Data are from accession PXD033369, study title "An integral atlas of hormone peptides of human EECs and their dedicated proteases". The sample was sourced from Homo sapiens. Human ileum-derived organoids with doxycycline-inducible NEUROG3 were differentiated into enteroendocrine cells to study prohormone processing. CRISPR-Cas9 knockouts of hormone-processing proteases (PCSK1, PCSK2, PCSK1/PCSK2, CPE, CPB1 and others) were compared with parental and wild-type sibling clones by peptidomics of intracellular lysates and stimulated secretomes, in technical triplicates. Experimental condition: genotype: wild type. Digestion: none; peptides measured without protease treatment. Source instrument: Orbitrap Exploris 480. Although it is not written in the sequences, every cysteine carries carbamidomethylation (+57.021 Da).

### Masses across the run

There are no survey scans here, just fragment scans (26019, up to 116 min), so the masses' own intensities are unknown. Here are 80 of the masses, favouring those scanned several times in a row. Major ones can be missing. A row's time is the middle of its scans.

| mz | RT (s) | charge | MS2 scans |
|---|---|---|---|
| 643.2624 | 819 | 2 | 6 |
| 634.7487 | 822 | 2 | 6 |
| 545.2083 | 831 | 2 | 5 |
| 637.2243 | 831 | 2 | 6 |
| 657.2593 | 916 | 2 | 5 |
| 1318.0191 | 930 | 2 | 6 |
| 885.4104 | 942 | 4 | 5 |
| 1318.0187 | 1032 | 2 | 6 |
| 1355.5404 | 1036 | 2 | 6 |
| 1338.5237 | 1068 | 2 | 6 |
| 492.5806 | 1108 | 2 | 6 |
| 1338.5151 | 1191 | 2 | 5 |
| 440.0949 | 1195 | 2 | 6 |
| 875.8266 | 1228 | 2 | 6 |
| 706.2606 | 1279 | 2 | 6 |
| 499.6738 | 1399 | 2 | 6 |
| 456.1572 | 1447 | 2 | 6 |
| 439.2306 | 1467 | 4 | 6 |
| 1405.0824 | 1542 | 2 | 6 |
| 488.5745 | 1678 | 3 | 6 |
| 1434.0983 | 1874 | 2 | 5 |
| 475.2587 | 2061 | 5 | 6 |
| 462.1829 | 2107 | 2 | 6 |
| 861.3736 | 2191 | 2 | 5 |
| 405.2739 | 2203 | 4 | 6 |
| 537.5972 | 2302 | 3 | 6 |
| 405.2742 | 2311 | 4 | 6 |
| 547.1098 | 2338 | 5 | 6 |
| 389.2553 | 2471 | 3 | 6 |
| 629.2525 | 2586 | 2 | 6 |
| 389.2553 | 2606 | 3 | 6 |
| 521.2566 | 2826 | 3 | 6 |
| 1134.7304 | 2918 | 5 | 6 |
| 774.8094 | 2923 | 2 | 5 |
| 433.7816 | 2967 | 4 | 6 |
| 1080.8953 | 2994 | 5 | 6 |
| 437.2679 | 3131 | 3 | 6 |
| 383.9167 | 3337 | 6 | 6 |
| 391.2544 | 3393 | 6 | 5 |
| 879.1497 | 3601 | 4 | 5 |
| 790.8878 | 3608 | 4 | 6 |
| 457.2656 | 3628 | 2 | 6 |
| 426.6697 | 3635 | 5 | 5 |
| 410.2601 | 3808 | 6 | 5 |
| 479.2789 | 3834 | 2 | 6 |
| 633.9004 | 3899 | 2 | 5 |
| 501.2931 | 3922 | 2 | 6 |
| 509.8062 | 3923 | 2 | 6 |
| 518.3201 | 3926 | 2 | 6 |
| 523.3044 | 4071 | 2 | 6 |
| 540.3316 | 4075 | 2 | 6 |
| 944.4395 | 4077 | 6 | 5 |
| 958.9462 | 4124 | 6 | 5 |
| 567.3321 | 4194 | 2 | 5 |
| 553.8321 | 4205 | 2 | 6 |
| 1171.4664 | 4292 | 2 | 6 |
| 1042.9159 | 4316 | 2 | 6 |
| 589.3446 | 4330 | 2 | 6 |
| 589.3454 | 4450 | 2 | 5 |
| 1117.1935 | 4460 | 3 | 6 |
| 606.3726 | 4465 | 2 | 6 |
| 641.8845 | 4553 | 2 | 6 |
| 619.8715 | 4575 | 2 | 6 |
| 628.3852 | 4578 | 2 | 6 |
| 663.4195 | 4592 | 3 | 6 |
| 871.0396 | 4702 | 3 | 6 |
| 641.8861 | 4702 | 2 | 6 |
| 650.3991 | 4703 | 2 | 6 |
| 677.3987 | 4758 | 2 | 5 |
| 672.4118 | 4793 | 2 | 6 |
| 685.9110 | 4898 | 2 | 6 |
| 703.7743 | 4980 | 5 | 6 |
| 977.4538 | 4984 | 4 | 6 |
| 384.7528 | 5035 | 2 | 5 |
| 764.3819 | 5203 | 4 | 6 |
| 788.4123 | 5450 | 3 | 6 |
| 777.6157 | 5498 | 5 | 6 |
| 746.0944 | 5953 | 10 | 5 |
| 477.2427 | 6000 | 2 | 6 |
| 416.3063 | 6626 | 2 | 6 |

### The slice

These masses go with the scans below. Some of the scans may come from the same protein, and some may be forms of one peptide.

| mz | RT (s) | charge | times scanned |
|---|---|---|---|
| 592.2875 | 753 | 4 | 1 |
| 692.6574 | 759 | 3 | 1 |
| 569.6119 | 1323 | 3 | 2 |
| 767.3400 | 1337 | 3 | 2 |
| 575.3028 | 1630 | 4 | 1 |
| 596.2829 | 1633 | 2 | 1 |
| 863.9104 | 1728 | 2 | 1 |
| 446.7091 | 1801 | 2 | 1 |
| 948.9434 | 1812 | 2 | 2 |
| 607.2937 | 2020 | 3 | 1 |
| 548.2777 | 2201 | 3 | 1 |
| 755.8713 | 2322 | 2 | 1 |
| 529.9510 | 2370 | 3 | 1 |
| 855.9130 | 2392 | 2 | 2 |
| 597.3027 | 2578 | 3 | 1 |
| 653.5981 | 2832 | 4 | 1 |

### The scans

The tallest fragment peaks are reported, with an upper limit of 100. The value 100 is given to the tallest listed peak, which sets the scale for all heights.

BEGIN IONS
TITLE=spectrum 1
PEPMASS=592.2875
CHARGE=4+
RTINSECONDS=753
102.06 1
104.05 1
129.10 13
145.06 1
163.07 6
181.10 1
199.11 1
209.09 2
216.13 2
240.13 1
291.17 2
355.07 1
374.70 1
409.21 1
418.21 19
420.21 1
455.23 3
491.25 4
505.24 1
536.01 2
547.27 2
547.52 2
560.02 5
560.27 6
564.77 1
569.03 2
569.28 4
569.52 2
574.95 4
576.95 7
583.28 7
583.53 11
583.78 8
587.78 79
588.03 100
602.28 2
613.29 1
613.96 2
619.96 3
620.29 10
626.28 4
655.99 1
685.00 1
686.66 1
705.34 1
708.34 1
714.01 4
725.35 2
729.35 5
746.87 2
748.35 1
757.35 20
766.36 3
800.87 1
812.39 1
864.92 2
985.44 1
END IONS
Peaks accounted for:
163.07: y2
291.17: y3
420.21: y4
491.25: y5
620.29: y6
374.70: y7^2+
418.21: y8^2+
455.23: y12^3+
746.87: y13^2+
812.39: y14^2+
574.95: y15^3+
613.29: y16^3+
655.99: y17^3+
685.00: y18^3+
714.01: y19^3+
560.02: y20^4+
766.36: b13^2+
145.06: y2-18
602.28: y6-18
409.21: y8-18^2+
209.09: b2-18
626.28: b6-18
725.35: b7-18
985.44: b9-18
757.35: b13-18^2+
800.87: b14-18^2+
864.92: b15-18^2+
102.06: a1
199.11: a2
587.78: prec-18^4+
588.03: prec-17^4+
216.13: int. SK
104.05: imm(M)
560.27: y20^4+ 13C
Peptide call: EPSSKDVMEKREDSKEAEKSG [near certain]
From: Chromogranin-A (CHGA, P10645)

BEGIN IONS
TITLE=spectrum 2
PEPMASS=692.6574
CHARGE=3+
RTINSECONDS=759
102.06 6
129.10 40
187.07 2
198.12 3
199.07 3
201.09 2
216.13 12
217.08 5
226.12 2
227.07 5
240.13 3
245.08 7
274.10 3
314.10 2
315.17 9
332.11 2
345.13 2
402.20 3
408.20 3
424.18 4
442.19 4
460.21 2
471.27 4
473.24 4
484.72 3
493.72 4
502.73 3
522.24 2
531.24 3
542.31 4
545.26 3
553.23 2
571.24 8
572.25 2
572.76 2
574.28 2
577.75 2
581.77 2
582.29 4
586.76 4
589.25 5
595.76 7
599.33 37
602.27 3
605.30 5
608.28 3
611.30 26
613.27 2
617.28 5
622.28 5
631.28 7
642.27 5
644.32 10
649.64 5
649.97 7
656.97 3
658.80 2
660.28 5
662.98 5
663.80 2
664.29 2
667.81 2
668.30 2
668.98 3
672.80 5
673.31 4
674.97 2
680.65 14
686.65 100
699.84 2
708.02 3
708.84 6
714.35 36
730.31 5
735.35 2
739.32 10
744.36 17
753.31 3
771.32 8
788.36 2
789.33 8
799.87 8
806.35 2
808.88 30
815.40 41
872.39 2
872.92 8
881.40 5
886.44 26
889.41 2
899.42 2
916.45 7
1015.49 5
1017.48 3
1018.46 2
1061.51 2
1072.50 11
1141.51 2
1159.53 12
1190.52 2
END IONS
Peaks accounted for:
315.17: y3
471.27: y4
542.31: y5
599.33: y6
714.35: y7
815.40: y8
408.20: y8^2+
886.44: y9
1015.49: y10
1072.50: y11
1159.53: y12
644.32: y13^2+
708.84: y14^2+
744.36: y15^2+
808.88: y16^2+
582.29: y17^3+
916.45: y18^2+
611.30: y18^3+
649.64: y19^3+
245.08: b2
332.11: b3
460.21: b4
589.25: b5
660.28: b6
789.33: b7
502.73: b9^2+
531.24: b10^2+
1190.52: b11
595.76: b11^2+
631.28: b12^2+
739.32: b14^2+
881.40: b17^2+
201.09: y2-17
699.84: y14-18^2+
735.35: y15-18^2+
799.87: y16-18^2+
227.07: b2-18
314.10: b3-18
442.19: b4-18
571.24: b5-18
642.27: b6-18
771.32: b7-18
899.42: b8-18
493.72: b9-18^2+
522.24: b10-18^2+
586.76: b11-18^2+
622.28: b12-18^2+
672.80: b13-18^2+
730.31: b14-18^2+
872.39: b17-18^2+
102.06: a1
217.08: a2
686.65: prec-18^3+
187.07: int. GE
198.12: int. PQ-28
216.13: int. SK
226.12: int. PQ
274.10: int. SGE
402.20: int. EKSG
649.97: y19^3+ 13C
Peptide call: EDSKEAEKSGEATDGARPQA [near certain]
From: Chromogranin-A (CHGA, P10645)

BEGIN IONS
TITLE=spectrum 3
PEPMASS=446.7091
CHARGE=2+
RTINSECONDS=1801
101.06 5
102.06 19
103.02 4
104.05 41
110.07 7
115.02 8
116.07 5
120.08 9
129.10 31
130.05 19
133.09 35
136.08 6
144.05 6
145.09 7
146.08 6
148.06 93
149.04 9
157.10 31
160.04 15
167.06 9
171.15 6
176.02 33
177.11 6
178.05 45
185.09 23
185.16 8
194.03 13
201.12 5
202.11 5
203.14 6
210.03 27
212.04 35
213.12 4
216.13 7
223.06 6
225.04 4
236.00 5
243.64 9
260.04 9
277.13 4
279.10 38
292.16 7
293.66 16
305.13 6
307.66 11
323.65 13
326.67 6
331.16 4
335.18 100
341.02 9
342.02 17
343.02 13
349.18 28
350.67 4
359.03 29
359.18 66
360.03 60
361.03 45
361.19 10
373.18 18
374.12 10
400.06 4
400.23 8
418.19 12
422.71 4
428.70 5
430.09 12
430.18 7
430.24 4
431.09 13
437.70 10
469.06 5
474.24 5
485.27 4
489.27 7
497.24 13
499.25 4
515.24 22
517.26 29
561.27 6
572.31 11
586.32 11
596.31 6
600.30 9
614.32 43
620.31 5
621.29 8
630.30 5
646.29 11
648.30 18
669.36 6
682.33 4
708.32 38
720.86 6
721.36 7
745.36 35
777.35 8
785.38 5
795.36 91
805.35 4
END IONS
Peaks accounted for:
148.06: y1
279.10: y2
621.29: y5
708.32: y6
795.36: y7
185.09: b2
515.24: b5
614.32: b6
307.66: b6^2+
745.36: b7
373.18: b7^2+
130.05: y1-18
777.35: y7-18
497.24: b5-18
596.31: b6-18
157.10: a2
586.32: a6
437.70: prec-18^2+
331.16: int. SKD
418.19: int. SSKD
474.24: int. KDVM
102.06: imm(E)
104.05: imm(M)
Peptide call: PSSKDVME [near certain]
From: Chromogranin-A (CHGA, P10645)

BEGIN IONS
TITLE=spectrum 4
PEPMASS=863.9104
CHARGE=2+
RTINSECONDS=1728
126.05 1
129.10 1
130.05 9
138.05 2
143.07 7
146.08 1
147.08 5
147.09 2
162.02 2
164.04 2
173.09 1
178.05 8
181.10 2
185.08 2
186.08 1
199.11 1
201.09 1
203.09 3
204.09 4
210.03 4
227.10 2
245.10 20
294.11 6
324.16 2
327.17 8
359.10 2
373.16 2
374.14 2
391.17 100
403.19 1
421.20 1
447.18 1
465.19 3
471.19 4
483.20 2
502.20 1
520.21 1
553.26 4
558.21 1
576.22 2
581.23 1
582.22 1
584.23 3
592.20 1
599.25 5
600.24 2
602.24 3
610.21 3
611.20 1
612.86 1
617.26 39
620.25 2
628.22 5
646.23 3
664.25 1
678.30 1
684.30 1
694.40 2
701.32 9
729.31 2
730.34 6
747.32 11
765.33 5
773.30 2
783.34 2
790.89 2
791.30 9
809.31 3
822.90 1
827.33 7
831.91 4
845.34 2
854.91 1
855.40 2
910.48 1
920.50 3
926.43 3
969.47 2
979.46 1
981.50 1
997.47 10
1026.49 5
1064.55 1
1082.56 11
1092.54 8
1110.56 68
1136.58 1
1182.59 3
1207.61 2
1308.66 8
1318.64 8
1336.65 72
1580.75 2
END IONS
Peaks accounted for:
147.08: y1
294.11: y2
391.17: y3
520.21: y4
617.26: y5
730.34: y6
1026.49: y9
1182.59: y10
201.09: b2
701.32: b7
926.43: b9
997.47: b10
1110.56: b11
1207.61: b12
1336.65: b13
1580.75: b15
130.05: y1-17
327.17: y3-64
373.16: y3-18
374.14: y3-17
502.20: y4-18
553.26: y5-64
599.25: y5-18
600.24: y5-17
684.30: b7-17
979.46: b10-18
1092.54: b11-18
1318.64: b13-18
173.09: a2
1082.56: a11
1308.66: a13
831.91: prec-64^2+
854.91: prec-18^2+
855.40: prec-17^2+
199.11: int. PE-28
227.10: int. PE
245.10: int. PM(ox)
324.16: int. PEP
471.19: int. PEPM(ox)
Peptide call: EATDGARPQALPEPM(ox)Q [near certain]
From: Chromogranin-A (CHGA, P10645)

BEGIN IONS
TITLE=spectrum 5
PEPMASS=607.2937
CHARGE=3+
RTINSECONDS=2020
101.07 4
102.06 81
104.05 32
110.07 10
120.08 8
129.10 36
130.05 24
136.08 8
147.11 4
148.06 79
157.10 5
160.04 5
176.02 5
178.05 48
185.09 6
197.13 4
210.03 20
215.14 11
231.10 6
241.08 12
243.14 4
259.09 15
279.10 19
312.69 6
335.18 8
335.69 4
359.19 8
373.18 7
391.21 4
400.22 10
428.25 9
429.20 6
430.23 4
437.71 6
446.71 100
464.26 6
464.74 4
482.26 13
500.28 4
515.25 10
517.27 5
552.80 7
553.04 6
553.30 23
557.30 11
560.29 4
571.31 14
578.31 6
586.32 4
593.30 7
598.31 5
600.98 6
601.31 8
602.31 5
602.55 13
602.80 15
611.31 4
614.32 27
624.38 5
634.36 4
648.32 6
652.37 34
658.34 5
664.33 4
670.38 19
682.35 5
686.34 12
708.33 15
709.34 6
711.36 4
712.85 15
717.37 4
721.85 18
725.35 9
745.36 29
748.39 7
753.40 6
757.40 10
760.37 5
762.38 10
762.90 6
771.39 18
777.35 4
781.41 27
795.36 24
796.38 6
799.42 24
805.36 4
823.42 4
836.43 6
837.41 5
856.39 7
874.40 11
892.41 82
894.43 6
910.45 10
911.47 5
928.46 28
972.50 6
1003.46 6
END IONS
Relative to scan 3, this peptide measures about 927.46 Da heavier. Shared peaks include scan 3's y1, y2, y6 and y7. Moved by the same mass, divided by the ion's charge: that scan's b6^2+ to 771.39 (b14^2+ here).
Peaks accounted for:
148.06: y1
279.10: y2
708.33: y6
795.36: y7
892.41: y8
446.71: y8^2+
243.14: b2
500.28: b4
571.31: b5
670.38: b6
335.69: b6^2+
799.42: b7
400.22: b7^2+
928.46: b8
464.74: b8^2+
721.85: b13^2+
771.39: b14^2+
130.05: y1-18
777.35: y7-18
874.40: y8-18
437.71: y8-18^2+
482.26: b4-18
553.30: b5-18
652.37: b6-18
781.41: b7-18
391.21: b7-18^2+
910.45: b8-18
712.85: b13-18^2+
762.38: b14-18^2+
102.06: a1
215.14: a2
157.10: int. PS-28
185.09: int. PS
231.10: int. EE-28
241.08: int. EE-18
259.09: int. EE
428.25: int. KEAV
429.20: int. EAVE
430.23: int. SKDV
515.25: int. PSSKD
614.32: int. PSSKDV
104.05: imm(M)
Peptide call: ELKEAVEEPSSKDVME [near certain]
From: Chromogranin-A (CHGA, P10645)

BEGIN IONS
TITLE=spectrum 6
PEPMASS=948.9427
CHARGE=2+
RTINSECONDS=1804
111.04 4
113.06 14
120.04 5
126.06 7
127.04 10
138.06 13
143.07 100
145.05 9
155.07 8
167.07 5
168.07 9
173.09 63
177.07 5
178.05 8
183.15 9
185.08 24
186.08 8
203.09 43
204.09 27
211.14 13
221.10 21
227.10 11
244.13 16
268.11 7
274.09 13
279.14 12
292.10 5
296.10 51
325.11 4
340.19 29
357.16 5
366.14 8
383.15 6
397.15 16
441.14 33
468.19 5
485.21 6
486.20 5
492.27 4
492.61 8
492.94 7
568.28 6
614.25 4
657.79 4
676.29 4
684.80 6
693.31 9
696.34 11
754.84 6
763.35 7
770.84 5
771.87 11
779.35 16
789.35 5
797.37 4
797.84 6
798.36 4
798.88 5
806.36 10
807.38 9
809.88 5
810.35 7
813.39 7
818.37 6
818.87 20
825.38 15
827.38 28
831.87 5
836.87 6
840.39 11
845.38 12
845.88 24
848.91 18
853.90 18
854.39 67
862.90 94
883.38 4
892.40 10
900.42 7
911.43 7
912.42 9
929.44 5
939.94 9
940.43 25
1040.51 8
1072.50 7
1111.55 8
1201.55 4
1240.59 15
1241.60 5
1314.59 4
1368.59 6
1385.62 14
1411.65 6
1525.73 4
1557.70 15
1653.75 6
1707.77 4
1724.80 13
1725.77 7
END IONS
Peaks accounted for:
173.09: y2
244.13: y3
1072.50: y11
1201.55: y12
1557.70: y15
779.35: y15^2+
892.40: y17^2+
211.14: b2
340.19: b3
568.28: b5
696.34: b6
825.38: b7
912.42: b8
1040.51: b9
1111.55: b10
1240.59: b11
1411.65: b13
763.35: b14^2+
1653.75: b15
827.38: b15^2+
1724.80: b16
862.90: b16^2+
911.43: b17^2+
770.84: y15-17^2+
883.38: y17-18^2+
807.38: b7-18
754.84: b14-17^2+
818.37: b15-18^2+
818.87: b15-17^2+
1707.77: b16-17
853.90: b16-18^2+
854.39: b16-17^2+
183.15: a2
939.94: prec-18^2+
940.43: prec-17^2+
227.10: int. PE
357.16: int. PMQ
486.20: int. EPMQ
Peptide call: LPEPMQESKAEGNNQAPG [near certain]
From: Chromogranin-A (CHGA, P10645)

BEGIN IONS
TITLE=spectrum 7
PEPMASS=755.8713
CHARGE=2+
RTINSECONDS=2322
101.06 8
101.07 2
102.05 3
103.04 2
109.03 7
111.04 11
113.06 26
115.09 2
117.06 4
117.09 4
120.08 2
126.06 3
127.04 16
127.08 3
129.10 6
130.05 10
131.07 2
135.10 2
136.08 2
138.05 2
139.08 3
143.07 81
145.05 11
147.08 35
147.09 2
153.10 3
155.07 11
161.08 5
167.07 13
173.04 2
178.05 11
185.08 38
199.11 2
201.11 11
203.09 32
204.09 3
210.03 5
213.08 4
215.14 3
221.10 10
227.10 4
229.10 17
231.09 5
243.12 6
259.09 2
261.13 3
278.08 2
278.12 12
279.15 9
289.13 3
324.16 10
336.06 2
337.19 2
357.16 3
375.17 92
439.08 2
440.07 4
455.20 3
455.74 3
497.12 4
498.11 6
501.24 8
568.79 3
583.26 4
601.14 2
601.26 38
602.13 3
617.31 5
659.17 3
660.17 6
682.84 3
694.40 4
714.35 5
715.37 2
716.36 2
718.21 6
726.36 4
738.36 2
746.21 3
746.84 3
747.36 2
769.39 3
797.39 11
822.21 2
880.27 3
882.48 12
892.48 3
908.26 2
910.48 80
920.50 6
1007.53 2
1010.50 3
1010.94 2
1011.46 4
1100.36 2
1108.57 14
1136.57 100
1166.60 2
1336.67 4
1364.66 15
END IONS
Peaks accounted for:
147.08: y1
278.12: y2
375.17: y3
601.26: y5
714.35: y6
1010.50: y9
1166.60: y10
501.24: b5
726.36: b7
797.39: b8
910.48: b9
455.74: b9^2+
1007.53: b10
1136.57: b11
568.79: b11^2+
617.31: b12^2+
1364.66: b13
682.84: b13^2+
130.05: y1-17
357.16: y3-18
583.26: y5-18
769.39: a8
882.48: a9
1108.57: a11
1336.67: a13
747.36: prec-17^2+
199.11: int. PE-28
201.11: int. PM-28
227.10: int. PE
229.10: int. PM
324.16: int. PEP
455.20: int. PEPM
101.07: imm(Q)
102.05: imm(E)
Peptide call: TDGARPQALPEPMQ [near certain]
From: Chromogranin-A (CHGA, P10645)

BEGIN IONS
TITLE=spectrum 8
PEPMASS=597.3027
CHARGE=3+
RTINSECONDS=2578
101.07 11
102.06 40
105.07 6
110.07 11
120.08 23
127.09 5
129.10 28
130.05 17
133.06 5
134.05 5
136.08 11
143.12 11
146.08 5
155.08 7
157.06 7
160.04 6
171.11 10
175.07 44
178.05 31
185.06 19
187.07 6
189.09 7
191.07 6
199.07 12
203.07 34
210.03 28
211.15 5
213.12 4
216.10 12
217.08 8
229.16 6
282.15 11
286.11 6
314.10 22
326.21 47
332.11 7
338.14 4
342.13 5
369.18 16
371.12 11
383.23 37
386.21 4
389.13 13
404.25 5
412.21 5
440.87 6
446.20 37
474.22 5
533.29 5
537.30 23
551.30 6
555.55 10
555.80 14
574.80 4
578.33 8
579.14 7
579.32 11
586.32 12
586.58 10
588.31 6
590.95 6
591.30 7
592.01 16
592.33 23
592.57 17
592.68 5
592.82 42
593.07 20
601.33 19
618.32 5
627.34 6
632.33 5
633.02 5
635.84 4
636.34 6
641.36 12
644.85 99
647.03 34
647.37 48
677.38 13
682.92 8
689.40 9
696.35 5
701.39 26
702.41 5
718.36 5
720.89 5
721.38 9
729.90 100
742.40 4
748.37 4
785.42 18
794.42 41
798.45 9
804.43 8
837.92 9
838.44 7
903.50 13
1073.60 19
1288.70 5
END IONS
Peaks accounted for:
404.25: y4
533.29: y5
689.40: y6
804.43: y7
903.50: y8
1073.60: y10
537.30: y10^2+
601.33: y11^2+
1288.70: y12
644.85: y12^2+
701.39: y13^2+
729.90: y14^2+
794.42: y15^2+
203.07: b2
332.11: b3
389.13: b4
592.33: y11-18^2+
592.82: y11-17^2+
635.84: y12-18^2+
636.34: y12-17^2+
720.89: y14-18^2+
721.38: y14-17^2+
785.42: y15-18^2+
185.06: b2-18
314.10: b3-18
371.12: b4-18
175.07: a2
591.30: prec-18^3+
143.12: int. GL-28
171.11: int. GL
187.07: int. EG
189.09: int. SE-28
199.07: int. SE-18
216.10: int. SQ
217.08: int. SE
386.21: int. GLSQ
101.07: imm(Q)
102.06: imm(E)
Peptide call: DSEGLSQGLVDREKGLS [near certain]
From: Chromogranin-A (CHGA, P10645)

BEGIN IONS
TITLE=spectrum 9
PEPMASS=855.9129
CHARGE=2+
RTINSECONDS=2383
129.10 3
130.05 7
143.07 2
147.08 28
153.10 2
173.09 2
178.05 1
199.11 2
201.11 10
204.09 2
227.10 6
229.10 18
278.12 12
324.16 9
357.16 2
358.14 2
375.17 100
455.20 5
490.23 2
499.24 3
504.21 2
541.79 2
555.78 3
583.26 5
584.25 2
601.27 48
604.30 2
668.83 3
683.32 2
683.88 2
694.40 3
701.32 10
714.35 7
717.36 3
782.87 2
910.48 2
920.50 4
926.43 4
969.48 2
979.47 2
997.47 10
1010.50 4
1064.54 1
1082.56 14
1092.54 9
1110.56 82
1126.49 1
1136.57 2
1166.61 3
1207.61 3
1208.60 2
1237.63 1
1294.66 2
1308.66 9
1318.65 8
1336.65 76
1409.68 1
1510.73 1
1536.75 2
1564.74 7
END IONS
Compared with scan 4, this peptide measures about 15.99 Da lighter. Recurring here: that scan's b7, b9, b10, b11, b12, b13 and y1. Moved by the same mass: that scan's b15 to 1564.74, y2 to 278.12, y3 to 375.17, y4 to 504.21, y5 to 601.27.
Peaks accounted for:
147.08: y1
278.12: y2
375.17: y3
504.21: y4
601.27: y5
714.35: y6
1010.50: y9
1166.61: y10
1237.63: y11
1294.66: y12
1409.68: y13
1510.73: y14
701.32: b7
926.43: b9
997.47: b10
499.24: b10^2+
1110.56: b11
555.78: b11^2+
1207.61: b12
604.30: b12^2+
1336.65: b13
668.83: b13^2+
717.36: b14^2+
1564.74: b15
782.87: b15^2+
130.05: y1-17
357.16: y3-18
358.14: y3-17
583.26: y5-18
683.32: b7-18
490.23: b10-18^2+
1092.54: b11-18
1318.65: b13-18
173.09: a2
969.48: a10
1082.56: a11
1308.66: a13
1536.75: a15
199.11: int. PE-28
201.11: int. PM-28
227.10: int. PE
229.10: int. PM
324.16: int. PEP
455.20: int. PEPM
Peptide call: EATDGARPQALPEPMQ [near certain]
From: Chromogranin-A (CHGA, P10645)

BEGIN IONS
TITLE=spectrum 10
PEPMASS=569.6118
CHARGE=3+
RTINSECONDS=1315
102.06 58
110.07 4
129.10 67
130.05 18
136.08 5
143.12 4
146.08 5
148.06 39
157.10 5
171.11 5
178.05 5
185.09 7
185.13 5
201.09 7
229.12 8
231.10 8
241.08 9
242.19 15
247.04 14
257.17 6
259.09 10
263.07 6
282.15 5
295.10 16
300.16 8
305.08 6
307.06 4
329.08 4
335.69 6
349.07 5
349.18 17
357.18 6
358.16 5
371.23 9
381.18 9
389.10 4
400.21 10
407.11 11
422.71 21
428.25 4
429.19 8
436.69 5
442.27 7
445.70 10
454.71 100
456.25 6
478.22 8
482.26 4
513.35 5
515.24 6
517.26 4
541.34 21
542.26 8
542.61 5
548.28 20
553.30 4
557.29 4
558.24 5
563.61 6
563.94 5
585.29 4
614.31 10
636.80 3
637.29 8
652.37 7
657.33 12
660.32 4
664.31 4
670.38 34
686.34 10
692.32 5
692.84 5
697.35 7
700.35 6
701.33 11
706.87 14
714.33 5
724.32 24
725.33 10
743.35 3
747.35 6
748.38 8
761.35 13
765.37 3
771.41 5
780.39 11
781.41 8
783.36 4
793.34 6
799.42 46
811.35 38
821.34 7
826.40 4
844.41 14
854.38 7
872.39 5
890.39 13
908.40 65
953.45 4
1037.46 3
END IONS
Peaks accounted for:
148.06: y1
295.10: y2
637.29: y5
724.32: y6
811.35: y7
908.40: y8
454.71: y8^2+
1037.46: y9
242.19: b2
371.23: b3
442.27: b4
541.34: b5
670.38: b6
335.69: b6^2+
799.42: b7
400.21: b7^2+
657.33: b12^2+
706.87: b13^2+
780.39: b14^2+
130.05: y1-18
231.10: y2-64
747.35: y7-64
793.34: y7-18
844.41: y8-64
890.39: y8-18
422.71: y8-64^2+
445.70: y8-18^2+
652.37: b6-18
781.41: b7-18
548.28: prec-64^3+
563.61: prec-18^3+
563.94: prec-17^3+
143.12: int. AV-28
157.10: int. PS-28
171.11: int. AV
185.09: int. PS
201.09: int. EA
229.12: int. VE
241.08: int. EE-18
259.09: int. EE
282.15: int. EAV-18
300.16: int. EAV
358.16: int. VEE
428.25: int. KEAV
614.31: int. PSSKDV
102.06: imm(E)
Peptide call: LKEAVEEPSSKDVM(ox)E [near certain]
From: Chromogranin-A (CHGA, P10645)

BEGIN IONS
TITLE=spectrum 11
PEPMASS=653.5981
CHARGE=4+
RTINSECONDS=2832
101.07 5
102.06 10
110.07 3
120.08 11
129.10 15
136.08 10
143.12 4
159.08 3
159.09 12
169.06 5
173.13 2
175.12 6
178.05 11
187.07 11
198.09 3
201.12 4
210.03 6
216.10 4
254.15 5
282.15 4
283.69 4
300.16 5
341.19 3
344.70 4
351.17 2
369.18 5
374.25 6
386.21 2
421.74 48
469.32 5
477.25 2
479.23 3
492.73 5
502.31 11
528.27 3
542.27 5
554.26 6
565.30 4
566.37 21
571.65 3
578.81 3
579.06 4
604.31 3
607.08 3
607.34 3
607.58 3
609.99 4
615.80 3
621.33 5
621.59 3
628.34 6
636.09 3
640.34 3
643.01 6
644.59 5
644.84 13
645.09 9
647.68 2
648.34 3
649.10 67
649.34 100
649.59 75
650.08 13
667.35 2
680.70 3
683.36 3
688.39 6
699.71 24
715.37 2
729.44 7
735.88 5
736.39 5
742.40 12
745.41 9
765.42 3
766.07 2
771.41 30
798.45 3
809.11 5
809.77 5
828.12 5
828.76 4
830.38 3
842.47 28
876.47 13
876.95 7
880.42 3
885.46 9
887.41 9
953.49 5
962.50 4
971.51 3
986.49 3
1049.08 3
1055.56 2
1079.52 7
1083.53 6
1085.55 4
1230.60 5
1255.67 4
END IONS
Peaks accounted for:
175.12: y1
374.25: y3
502.31: y4
688.39: y5
344.70: y5^2+
745.41: y6
842.47: y7
421.74: y7^2+
971.51: y8
565.30: y10^2+
571.65: y15^3+
609.99: y16^3+
643.01: y17^3+
680.70: y18^3+
1049.08: y19^2+
699.71: y19^3+
742.40: y20^3+
771.41: y21^3+
578.81: y21^4+
809.11: y22^3+
607.08: y22^4+
828.12: y23^3+
187.07: b2
300.16: b3
1055.56: b10
885.46: b17^2+
962.50: b19^2+
953.49: y8-18
477.25: y8-18^2+
169.06: b2-18
282.15: b3-18
369.18: b4-18
554.26: b6-18
667.35: b7-18
648.34: b12-17^2+
876.95: b17-17^2+
102.06: a1
159.08: a2
649.10: prec-18^4+
649.34: prec-17^4+
173.13: int. LS-28
198.09: int. SQ-18
201.12: int. LS
216.10: int. SQ
386.21: int. GLSQ
101.07: imm(Q)
159.09: imm(W)
579.06: y21^4+ 13C
649.59: prec-17^4+ 13C
Peptide call: EGLSQGLVDREKGLSAEPGWQAKR [near certain]
From: Chromogranin-A (CHGA, P10645)

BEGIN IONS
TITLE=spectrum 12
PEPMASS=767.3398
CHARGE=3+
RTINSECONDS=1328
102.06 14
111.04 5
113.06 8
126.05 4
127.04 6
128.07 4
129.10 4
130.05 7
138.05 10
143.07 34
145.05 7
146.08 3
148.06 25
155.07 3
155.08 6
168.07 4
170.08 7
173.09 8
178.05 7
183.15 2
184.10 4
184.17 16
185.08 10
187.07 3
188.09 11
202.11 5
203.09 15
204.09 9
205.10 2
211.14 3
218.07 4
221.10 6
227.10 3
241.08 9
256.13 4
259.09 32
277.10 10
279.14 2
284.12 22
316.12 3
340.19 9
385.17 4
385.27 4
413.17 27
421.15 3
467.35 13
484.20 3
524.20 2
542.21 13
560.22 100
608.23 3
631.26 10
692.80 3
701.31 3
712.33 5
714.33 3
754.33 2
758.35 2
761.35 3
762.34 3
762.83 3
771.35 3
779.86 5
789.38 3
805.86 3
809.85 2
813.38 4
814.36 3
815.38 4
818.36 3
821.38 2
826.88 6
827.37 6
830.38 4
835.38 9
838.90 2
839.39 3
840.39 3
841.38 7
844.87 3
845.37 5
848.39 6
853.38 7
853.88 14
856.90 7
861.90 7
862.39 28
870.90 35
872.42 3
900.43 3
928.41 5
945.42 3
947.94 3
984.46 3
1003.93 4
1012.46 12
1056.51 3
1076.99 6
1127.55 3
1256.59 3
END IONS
Peaks accounted for:
148.06: y1
277.10: y2
560.22: y5
631.26: y6
211.14: b2
340.19: b3
712.33: b6
841.38: b7
928.41: b8
1056.51: b9
1127.55: b10
1256.59: b11
714.33: b13^2+
771.35: b14^2+
835.38: b15^2+
870.90: b16^2+
947.94: b18^2+
1012.46: b19^2+
1076.99: b20^2+
130.05: y1-18
259.09: y2-18
542.21: y5-18
762.34: b14-18^2+
762.83: b14-17^2+
826.88: b15-17^2+
861.90: b16-18^2+
862.39: b16-17^2+
1003.93: b19-17^2+
183.15: a2
155.08: int. PG
227.10: int. PE
284.12: int. PGE
316.12: int. GEE
413.17: int. PGEE
102.06: imm(E)
Peptide call: LPEPM(ox)QESKAEGNNQAPGEEE [near certain]
From: Chromogranin-A (CHGA, P10645)

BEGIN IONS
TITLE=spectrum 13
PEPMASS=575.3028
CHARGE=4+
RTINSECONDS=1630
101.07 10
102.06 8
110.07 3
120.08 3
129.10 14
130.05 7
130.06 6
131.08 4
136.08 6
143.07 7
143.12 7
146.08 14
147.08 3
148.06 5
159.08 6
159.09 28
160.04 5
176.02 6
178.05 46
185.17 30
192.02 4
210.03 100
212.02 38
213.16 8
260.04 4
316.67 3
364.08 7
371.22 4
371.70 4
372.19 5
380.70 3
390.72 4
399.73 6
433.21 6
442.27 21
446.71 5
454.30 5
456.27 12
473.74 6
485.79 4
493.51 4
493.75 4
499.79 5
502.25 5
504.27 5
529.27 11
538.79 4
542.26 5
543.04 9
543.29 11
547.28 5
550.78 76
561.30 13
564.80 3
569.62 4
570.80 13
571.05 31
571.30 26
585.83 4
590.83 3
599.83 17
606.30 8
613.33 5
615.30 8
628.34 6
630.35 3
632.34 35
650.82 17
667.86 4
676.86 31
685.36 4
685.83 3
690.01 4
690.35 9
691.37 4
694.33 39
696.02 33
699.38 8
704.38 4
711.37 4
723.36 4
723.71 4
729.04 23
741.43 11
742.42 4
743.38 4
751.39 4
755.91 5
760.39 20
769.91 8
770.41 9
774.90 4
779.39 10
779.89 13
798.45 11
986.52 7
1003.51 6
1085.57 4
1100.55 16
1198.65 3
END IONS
Peaks accounted for:
148.06: y1
433.21: y3
561.30: y4
632.34: y5
316.67: y5^2+
760.39: y6
380.70: y6^2+
473.74: y7^2+
1003.51: y8
502.25: y8^2+
1100.55: y9
550.78: y9^2+
615.30: y10^2+
650.82: y11^2+
694.33: y12^2+
779.39: y14^2+
493.51: y17^4+
696.02: y18^3+
729.04: y19^3+
213.16: b2
613.33: b5
741.43: b6
371.22: b6^2+
798.45: b7
399.73: b7^2+
456.27: b8^2+
499.79: b9^2+
1198.65: b11
599.83: b11^2+
676.86: b13^2+
769.91: b14^2+
130.05: y1-18
543.29: y4-18
743.38: y6-17
371.70: y6-18^2+
372.19: y6-17^2+
542.26: y9-17^2+
606.30: y10-18^2+
390.72: b7-18^2+
590.83: b11-18^2+
667.86: b13-18^2+
185.17: a2
570.80: prec-18^4+
571.05: prec-17^4+
131.08: int. SA-28
159.08: int. SA
529.27: int. DREK
101.07: imm(Q)
102.06: imm(E)
159.09: imm(W)
493.75: y17^4+ 13C
571.30: prec-17^4+ 13C
770.41: b14^2+ 13C
Peptide call: LVDREKGLSAEPGWQAKREE [near certain]
From: Chromogranin-A (CHGA, P10645)

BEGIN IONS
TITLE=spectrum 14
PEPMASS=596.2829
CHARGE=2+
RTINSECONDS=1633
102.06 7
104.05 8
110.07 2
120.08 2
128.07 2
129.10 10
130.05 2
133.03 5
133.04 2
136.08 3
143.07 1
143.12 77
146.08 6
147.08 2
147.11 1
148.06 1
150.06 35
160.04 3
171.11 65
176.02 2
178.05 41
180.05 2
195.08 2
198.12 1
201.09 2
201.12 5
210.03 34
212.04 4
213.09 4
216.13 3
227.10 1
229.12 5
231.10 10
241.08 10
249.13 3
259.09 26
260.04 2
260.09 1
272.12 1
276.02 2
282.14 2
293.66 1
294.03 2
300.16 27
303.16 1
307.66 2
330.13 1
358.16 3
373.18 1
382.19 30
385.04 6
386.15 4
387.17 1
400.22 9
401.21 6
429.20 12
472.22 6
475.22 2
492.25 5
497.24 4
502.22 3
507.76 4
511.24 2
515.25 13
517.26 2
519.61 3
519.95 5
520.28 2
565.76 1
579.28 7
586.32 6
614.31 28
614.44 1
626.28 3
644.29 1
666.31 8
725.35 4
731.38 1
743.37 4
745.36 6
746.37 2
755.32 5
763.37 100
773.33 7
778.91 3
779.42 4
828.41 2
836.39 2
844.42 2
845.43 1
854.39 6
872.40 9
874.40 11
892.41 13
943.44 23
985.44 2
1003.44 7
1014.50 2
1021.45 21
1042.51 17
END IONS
Peaks accounted for:
150.06: y1
249.13: y2
492.25: y4
579.28: y5
666.31: y6
763.37: y7
382.19: y7^2+
892.41: y8
1021.45: y9
171.11: b2
300.16: b3
429.20: b4
828.41: b8
943.44: b9
472.22: b9^2+
1042.51: b10
475.22: y4-17
745.36: y7-18
373.18: y7-18^2+
874.40: y8-18
1003.44: y9-18
502.22: y9-18^2+
282.14: b3-18
143.12: a2
401.21: a4
198.12: int. SK-18
201.12: int. VE-28
216.13: int. SK
227.10: int. EP
229.12: int. VE
231.10: int. EE-28
241.08: int. EE-18
259.09: int. EE
272.12: int. PSS
303.16: int. SSK
358.16: int. VEE
400.22: int. PSSK
515.25: int. PSSKD
614.31: int. PSSKDV
102.06: imm(E)
104.05: imm(M)
Peptide call: AVEEPSSKDVM [near certain]
From: Chromogranin-A (CHGA, P10645)

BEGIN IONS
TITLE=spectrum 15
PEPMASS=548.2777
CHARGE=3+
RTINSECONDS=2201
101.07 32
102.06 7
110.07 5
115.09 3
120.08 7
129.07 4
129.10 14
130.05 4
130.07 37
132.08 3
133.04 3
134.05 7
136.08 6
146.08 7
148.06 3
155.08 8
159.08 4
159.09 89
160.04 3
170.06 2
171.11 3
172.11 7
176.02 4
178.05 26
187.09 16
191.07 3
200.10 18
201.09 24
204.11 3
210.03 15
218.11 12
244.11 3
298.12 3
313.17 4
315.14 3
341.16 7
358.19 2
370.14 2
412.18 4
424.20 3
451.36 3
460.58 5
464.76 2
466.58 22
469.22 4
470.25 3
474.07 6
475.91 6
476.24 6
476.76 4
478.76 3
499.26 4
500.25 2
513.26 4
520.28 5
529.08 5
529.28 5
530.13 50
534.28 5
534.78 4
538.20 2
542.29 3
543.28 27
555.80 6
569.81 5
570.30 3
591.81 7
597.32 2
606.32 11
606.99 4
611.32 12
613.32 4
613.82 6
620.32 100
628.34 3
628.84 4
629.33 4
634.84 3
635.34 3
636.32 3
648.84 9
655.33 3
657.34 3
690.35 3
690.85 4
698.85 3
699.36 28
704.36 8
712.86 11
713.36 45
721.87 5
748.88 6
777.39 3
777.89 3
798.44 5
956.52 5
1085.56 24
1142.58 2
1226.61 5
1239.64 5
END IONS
Peaks accounted for:
218.11: y2
500.25: b4
628.34: b5
798.44: b7
956.52: b9
478.76: b9^2+
1085.56: b10
543.28: b10^2+
591.81: b11^2+
1239.64: b12
620.32: b12^2+
713.36: b13^2+
777.39: b14^2+
200.10: y2-18
201.09: y2-17
611.32: b5-17
470.25: b9-17^2+
534.28: b10-18^2+
704.36: b13-18^2+
155.08: int. PG
159.08: int. SA
171.11: int. GL
244.11: int. GW
315.14: int. WQ
341.16: int. PGW
469.22: int. PGWQ
101.07: imm(Q)
102.06: imm(E)
159.09: imm(W)
777.89: b14^2+ 13C
Peptide call: VDREKGLSAEPGWQA [near certain]
From: Chromogranin-A (CHGA, P10645)

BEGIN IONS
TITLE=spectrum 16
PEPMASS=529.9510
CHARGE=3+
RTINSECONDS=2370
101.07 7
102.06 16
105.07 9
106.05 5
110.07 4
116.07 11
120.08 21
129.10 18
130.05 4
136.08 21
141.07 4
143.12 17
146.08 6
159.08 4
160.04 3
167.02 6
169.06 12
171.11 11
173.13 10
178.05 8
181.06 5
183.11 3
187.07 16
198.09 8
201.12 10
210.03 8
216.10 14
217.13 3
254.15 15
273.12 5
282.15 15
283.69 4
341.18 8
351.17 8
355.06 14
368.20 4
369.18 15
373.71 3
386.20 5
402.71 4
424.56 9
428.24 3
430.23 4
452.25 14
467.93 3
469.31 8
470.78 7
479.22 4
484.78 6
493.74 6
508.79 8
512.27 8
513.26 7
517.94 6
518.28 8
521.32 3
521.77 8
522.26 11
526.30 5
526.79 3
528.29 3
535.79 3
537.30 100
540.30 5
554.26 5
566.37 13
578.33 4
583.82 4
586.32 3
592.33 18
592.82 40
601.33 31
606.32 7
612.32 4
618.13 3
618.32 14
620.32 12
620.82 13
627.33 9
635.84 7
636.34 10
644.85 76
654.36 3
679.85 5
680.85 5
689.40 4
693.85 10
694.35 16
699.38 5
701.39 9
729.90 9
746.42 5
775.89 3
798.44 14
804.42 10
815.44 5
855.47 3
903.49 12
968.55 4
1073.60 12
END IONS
Compared with scan 8, the neutral mass is about 202.06 Da lighter. Shared peaks include scan 8's y7, y8, y10, y10^2+, y11^2+, y12^2+, y13^2+ and y14^2+. Moved by the same mass: scan 8's b4 to 187.07 (b2 here).
Peaks accounted for:
106.05: y1
689.40: y6
804.42: y7
402.71: y7^2+
903.49: y8
452.25: y8^2+
508.79: y9^2+
1073.60: y10
537.30: y10^2+
601.33: y11^2+
644.85: y12^2+
430.23: y12^3+
701.39: y13^2+
467.93: y13^3+
729.90: y14^2+
187.07: b2
201.12: y2-18
528.29: y10-18^2+
592.33: y11-18^2+
592.82: y11-17^2+
635.84: y12-18^2+
636.34: y12-17^2+
169.06: b2-18
282.15: b3-18
369.18: b4-18
554.26: b6-18
102.06: a1
159.08: a2
143.12: int. GL-28
171.11: int. GL
198.09: int. SQ-18
216.10: int. SQ
273.12: int. SQG
386.20: int. GLSQ
101.07: imm(Q)
Peptide call: EGLSQGLVDREKGLS [near certain]
From: Chromogranin-A (CHGA, P10645)

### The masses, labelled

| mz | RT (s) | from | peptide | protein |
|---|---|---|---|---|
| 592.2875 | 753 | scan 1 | EPSSKDVMEKREDSKEAEKSG | CHGA |
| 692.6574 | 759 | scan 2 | EDSKEAEKSGEATDGARPQA | CHGA |
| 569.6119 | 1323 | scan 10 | LKEAVEEPSSKDVM(ox)E | CHGA |
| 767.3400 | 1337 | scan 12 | LPEPM(ox)QESKAEGNNQAPGEEE | CHGA |
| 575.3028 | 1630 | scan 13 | LVDREKGLSAEPGWQAKREE | CHGA |
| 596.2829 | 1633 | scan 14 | AVEEPSSKDVM | CHGA |
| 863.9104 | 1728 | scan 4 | EATDGARPQALPEPM(ox)Q | CHGA |
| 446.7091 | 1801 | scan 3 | PSSKDVME | CHGA |
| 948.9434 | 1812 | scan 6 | LPEPMQESKAEGNNQAPG | CHGA |
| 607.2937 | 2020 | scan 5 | ELKEAVEEPSSKDVME | CHGA |
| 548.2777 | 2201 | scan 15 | VDREKGLSAEPGWQA | CHGA |
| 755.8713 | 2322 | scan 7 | TDGARPQALPEPMQ | CHGA |
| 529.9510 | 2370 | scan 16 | EGLSQGLVDREKGLS | CHGA |
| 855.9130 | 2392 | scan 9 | EATDGARPQALPEPMQ | CHGA |
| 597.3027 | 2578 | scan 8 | DSEGLSQGLVDREKGLS | CHGA |
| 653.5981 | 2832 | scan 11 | EGLSQGLVDREKGLSAEPGWQAKR | CHGA |

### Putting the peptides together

- Scans 1, 2, 3, 4, 5, 6, 7, 8, 9, 10, 11, 12, 13, 14, 15 and 16: 15 peptides of Chromogranin-A (CHGA, P10645). These scans cover residues 116-174 and 202-229 of its 457 residues.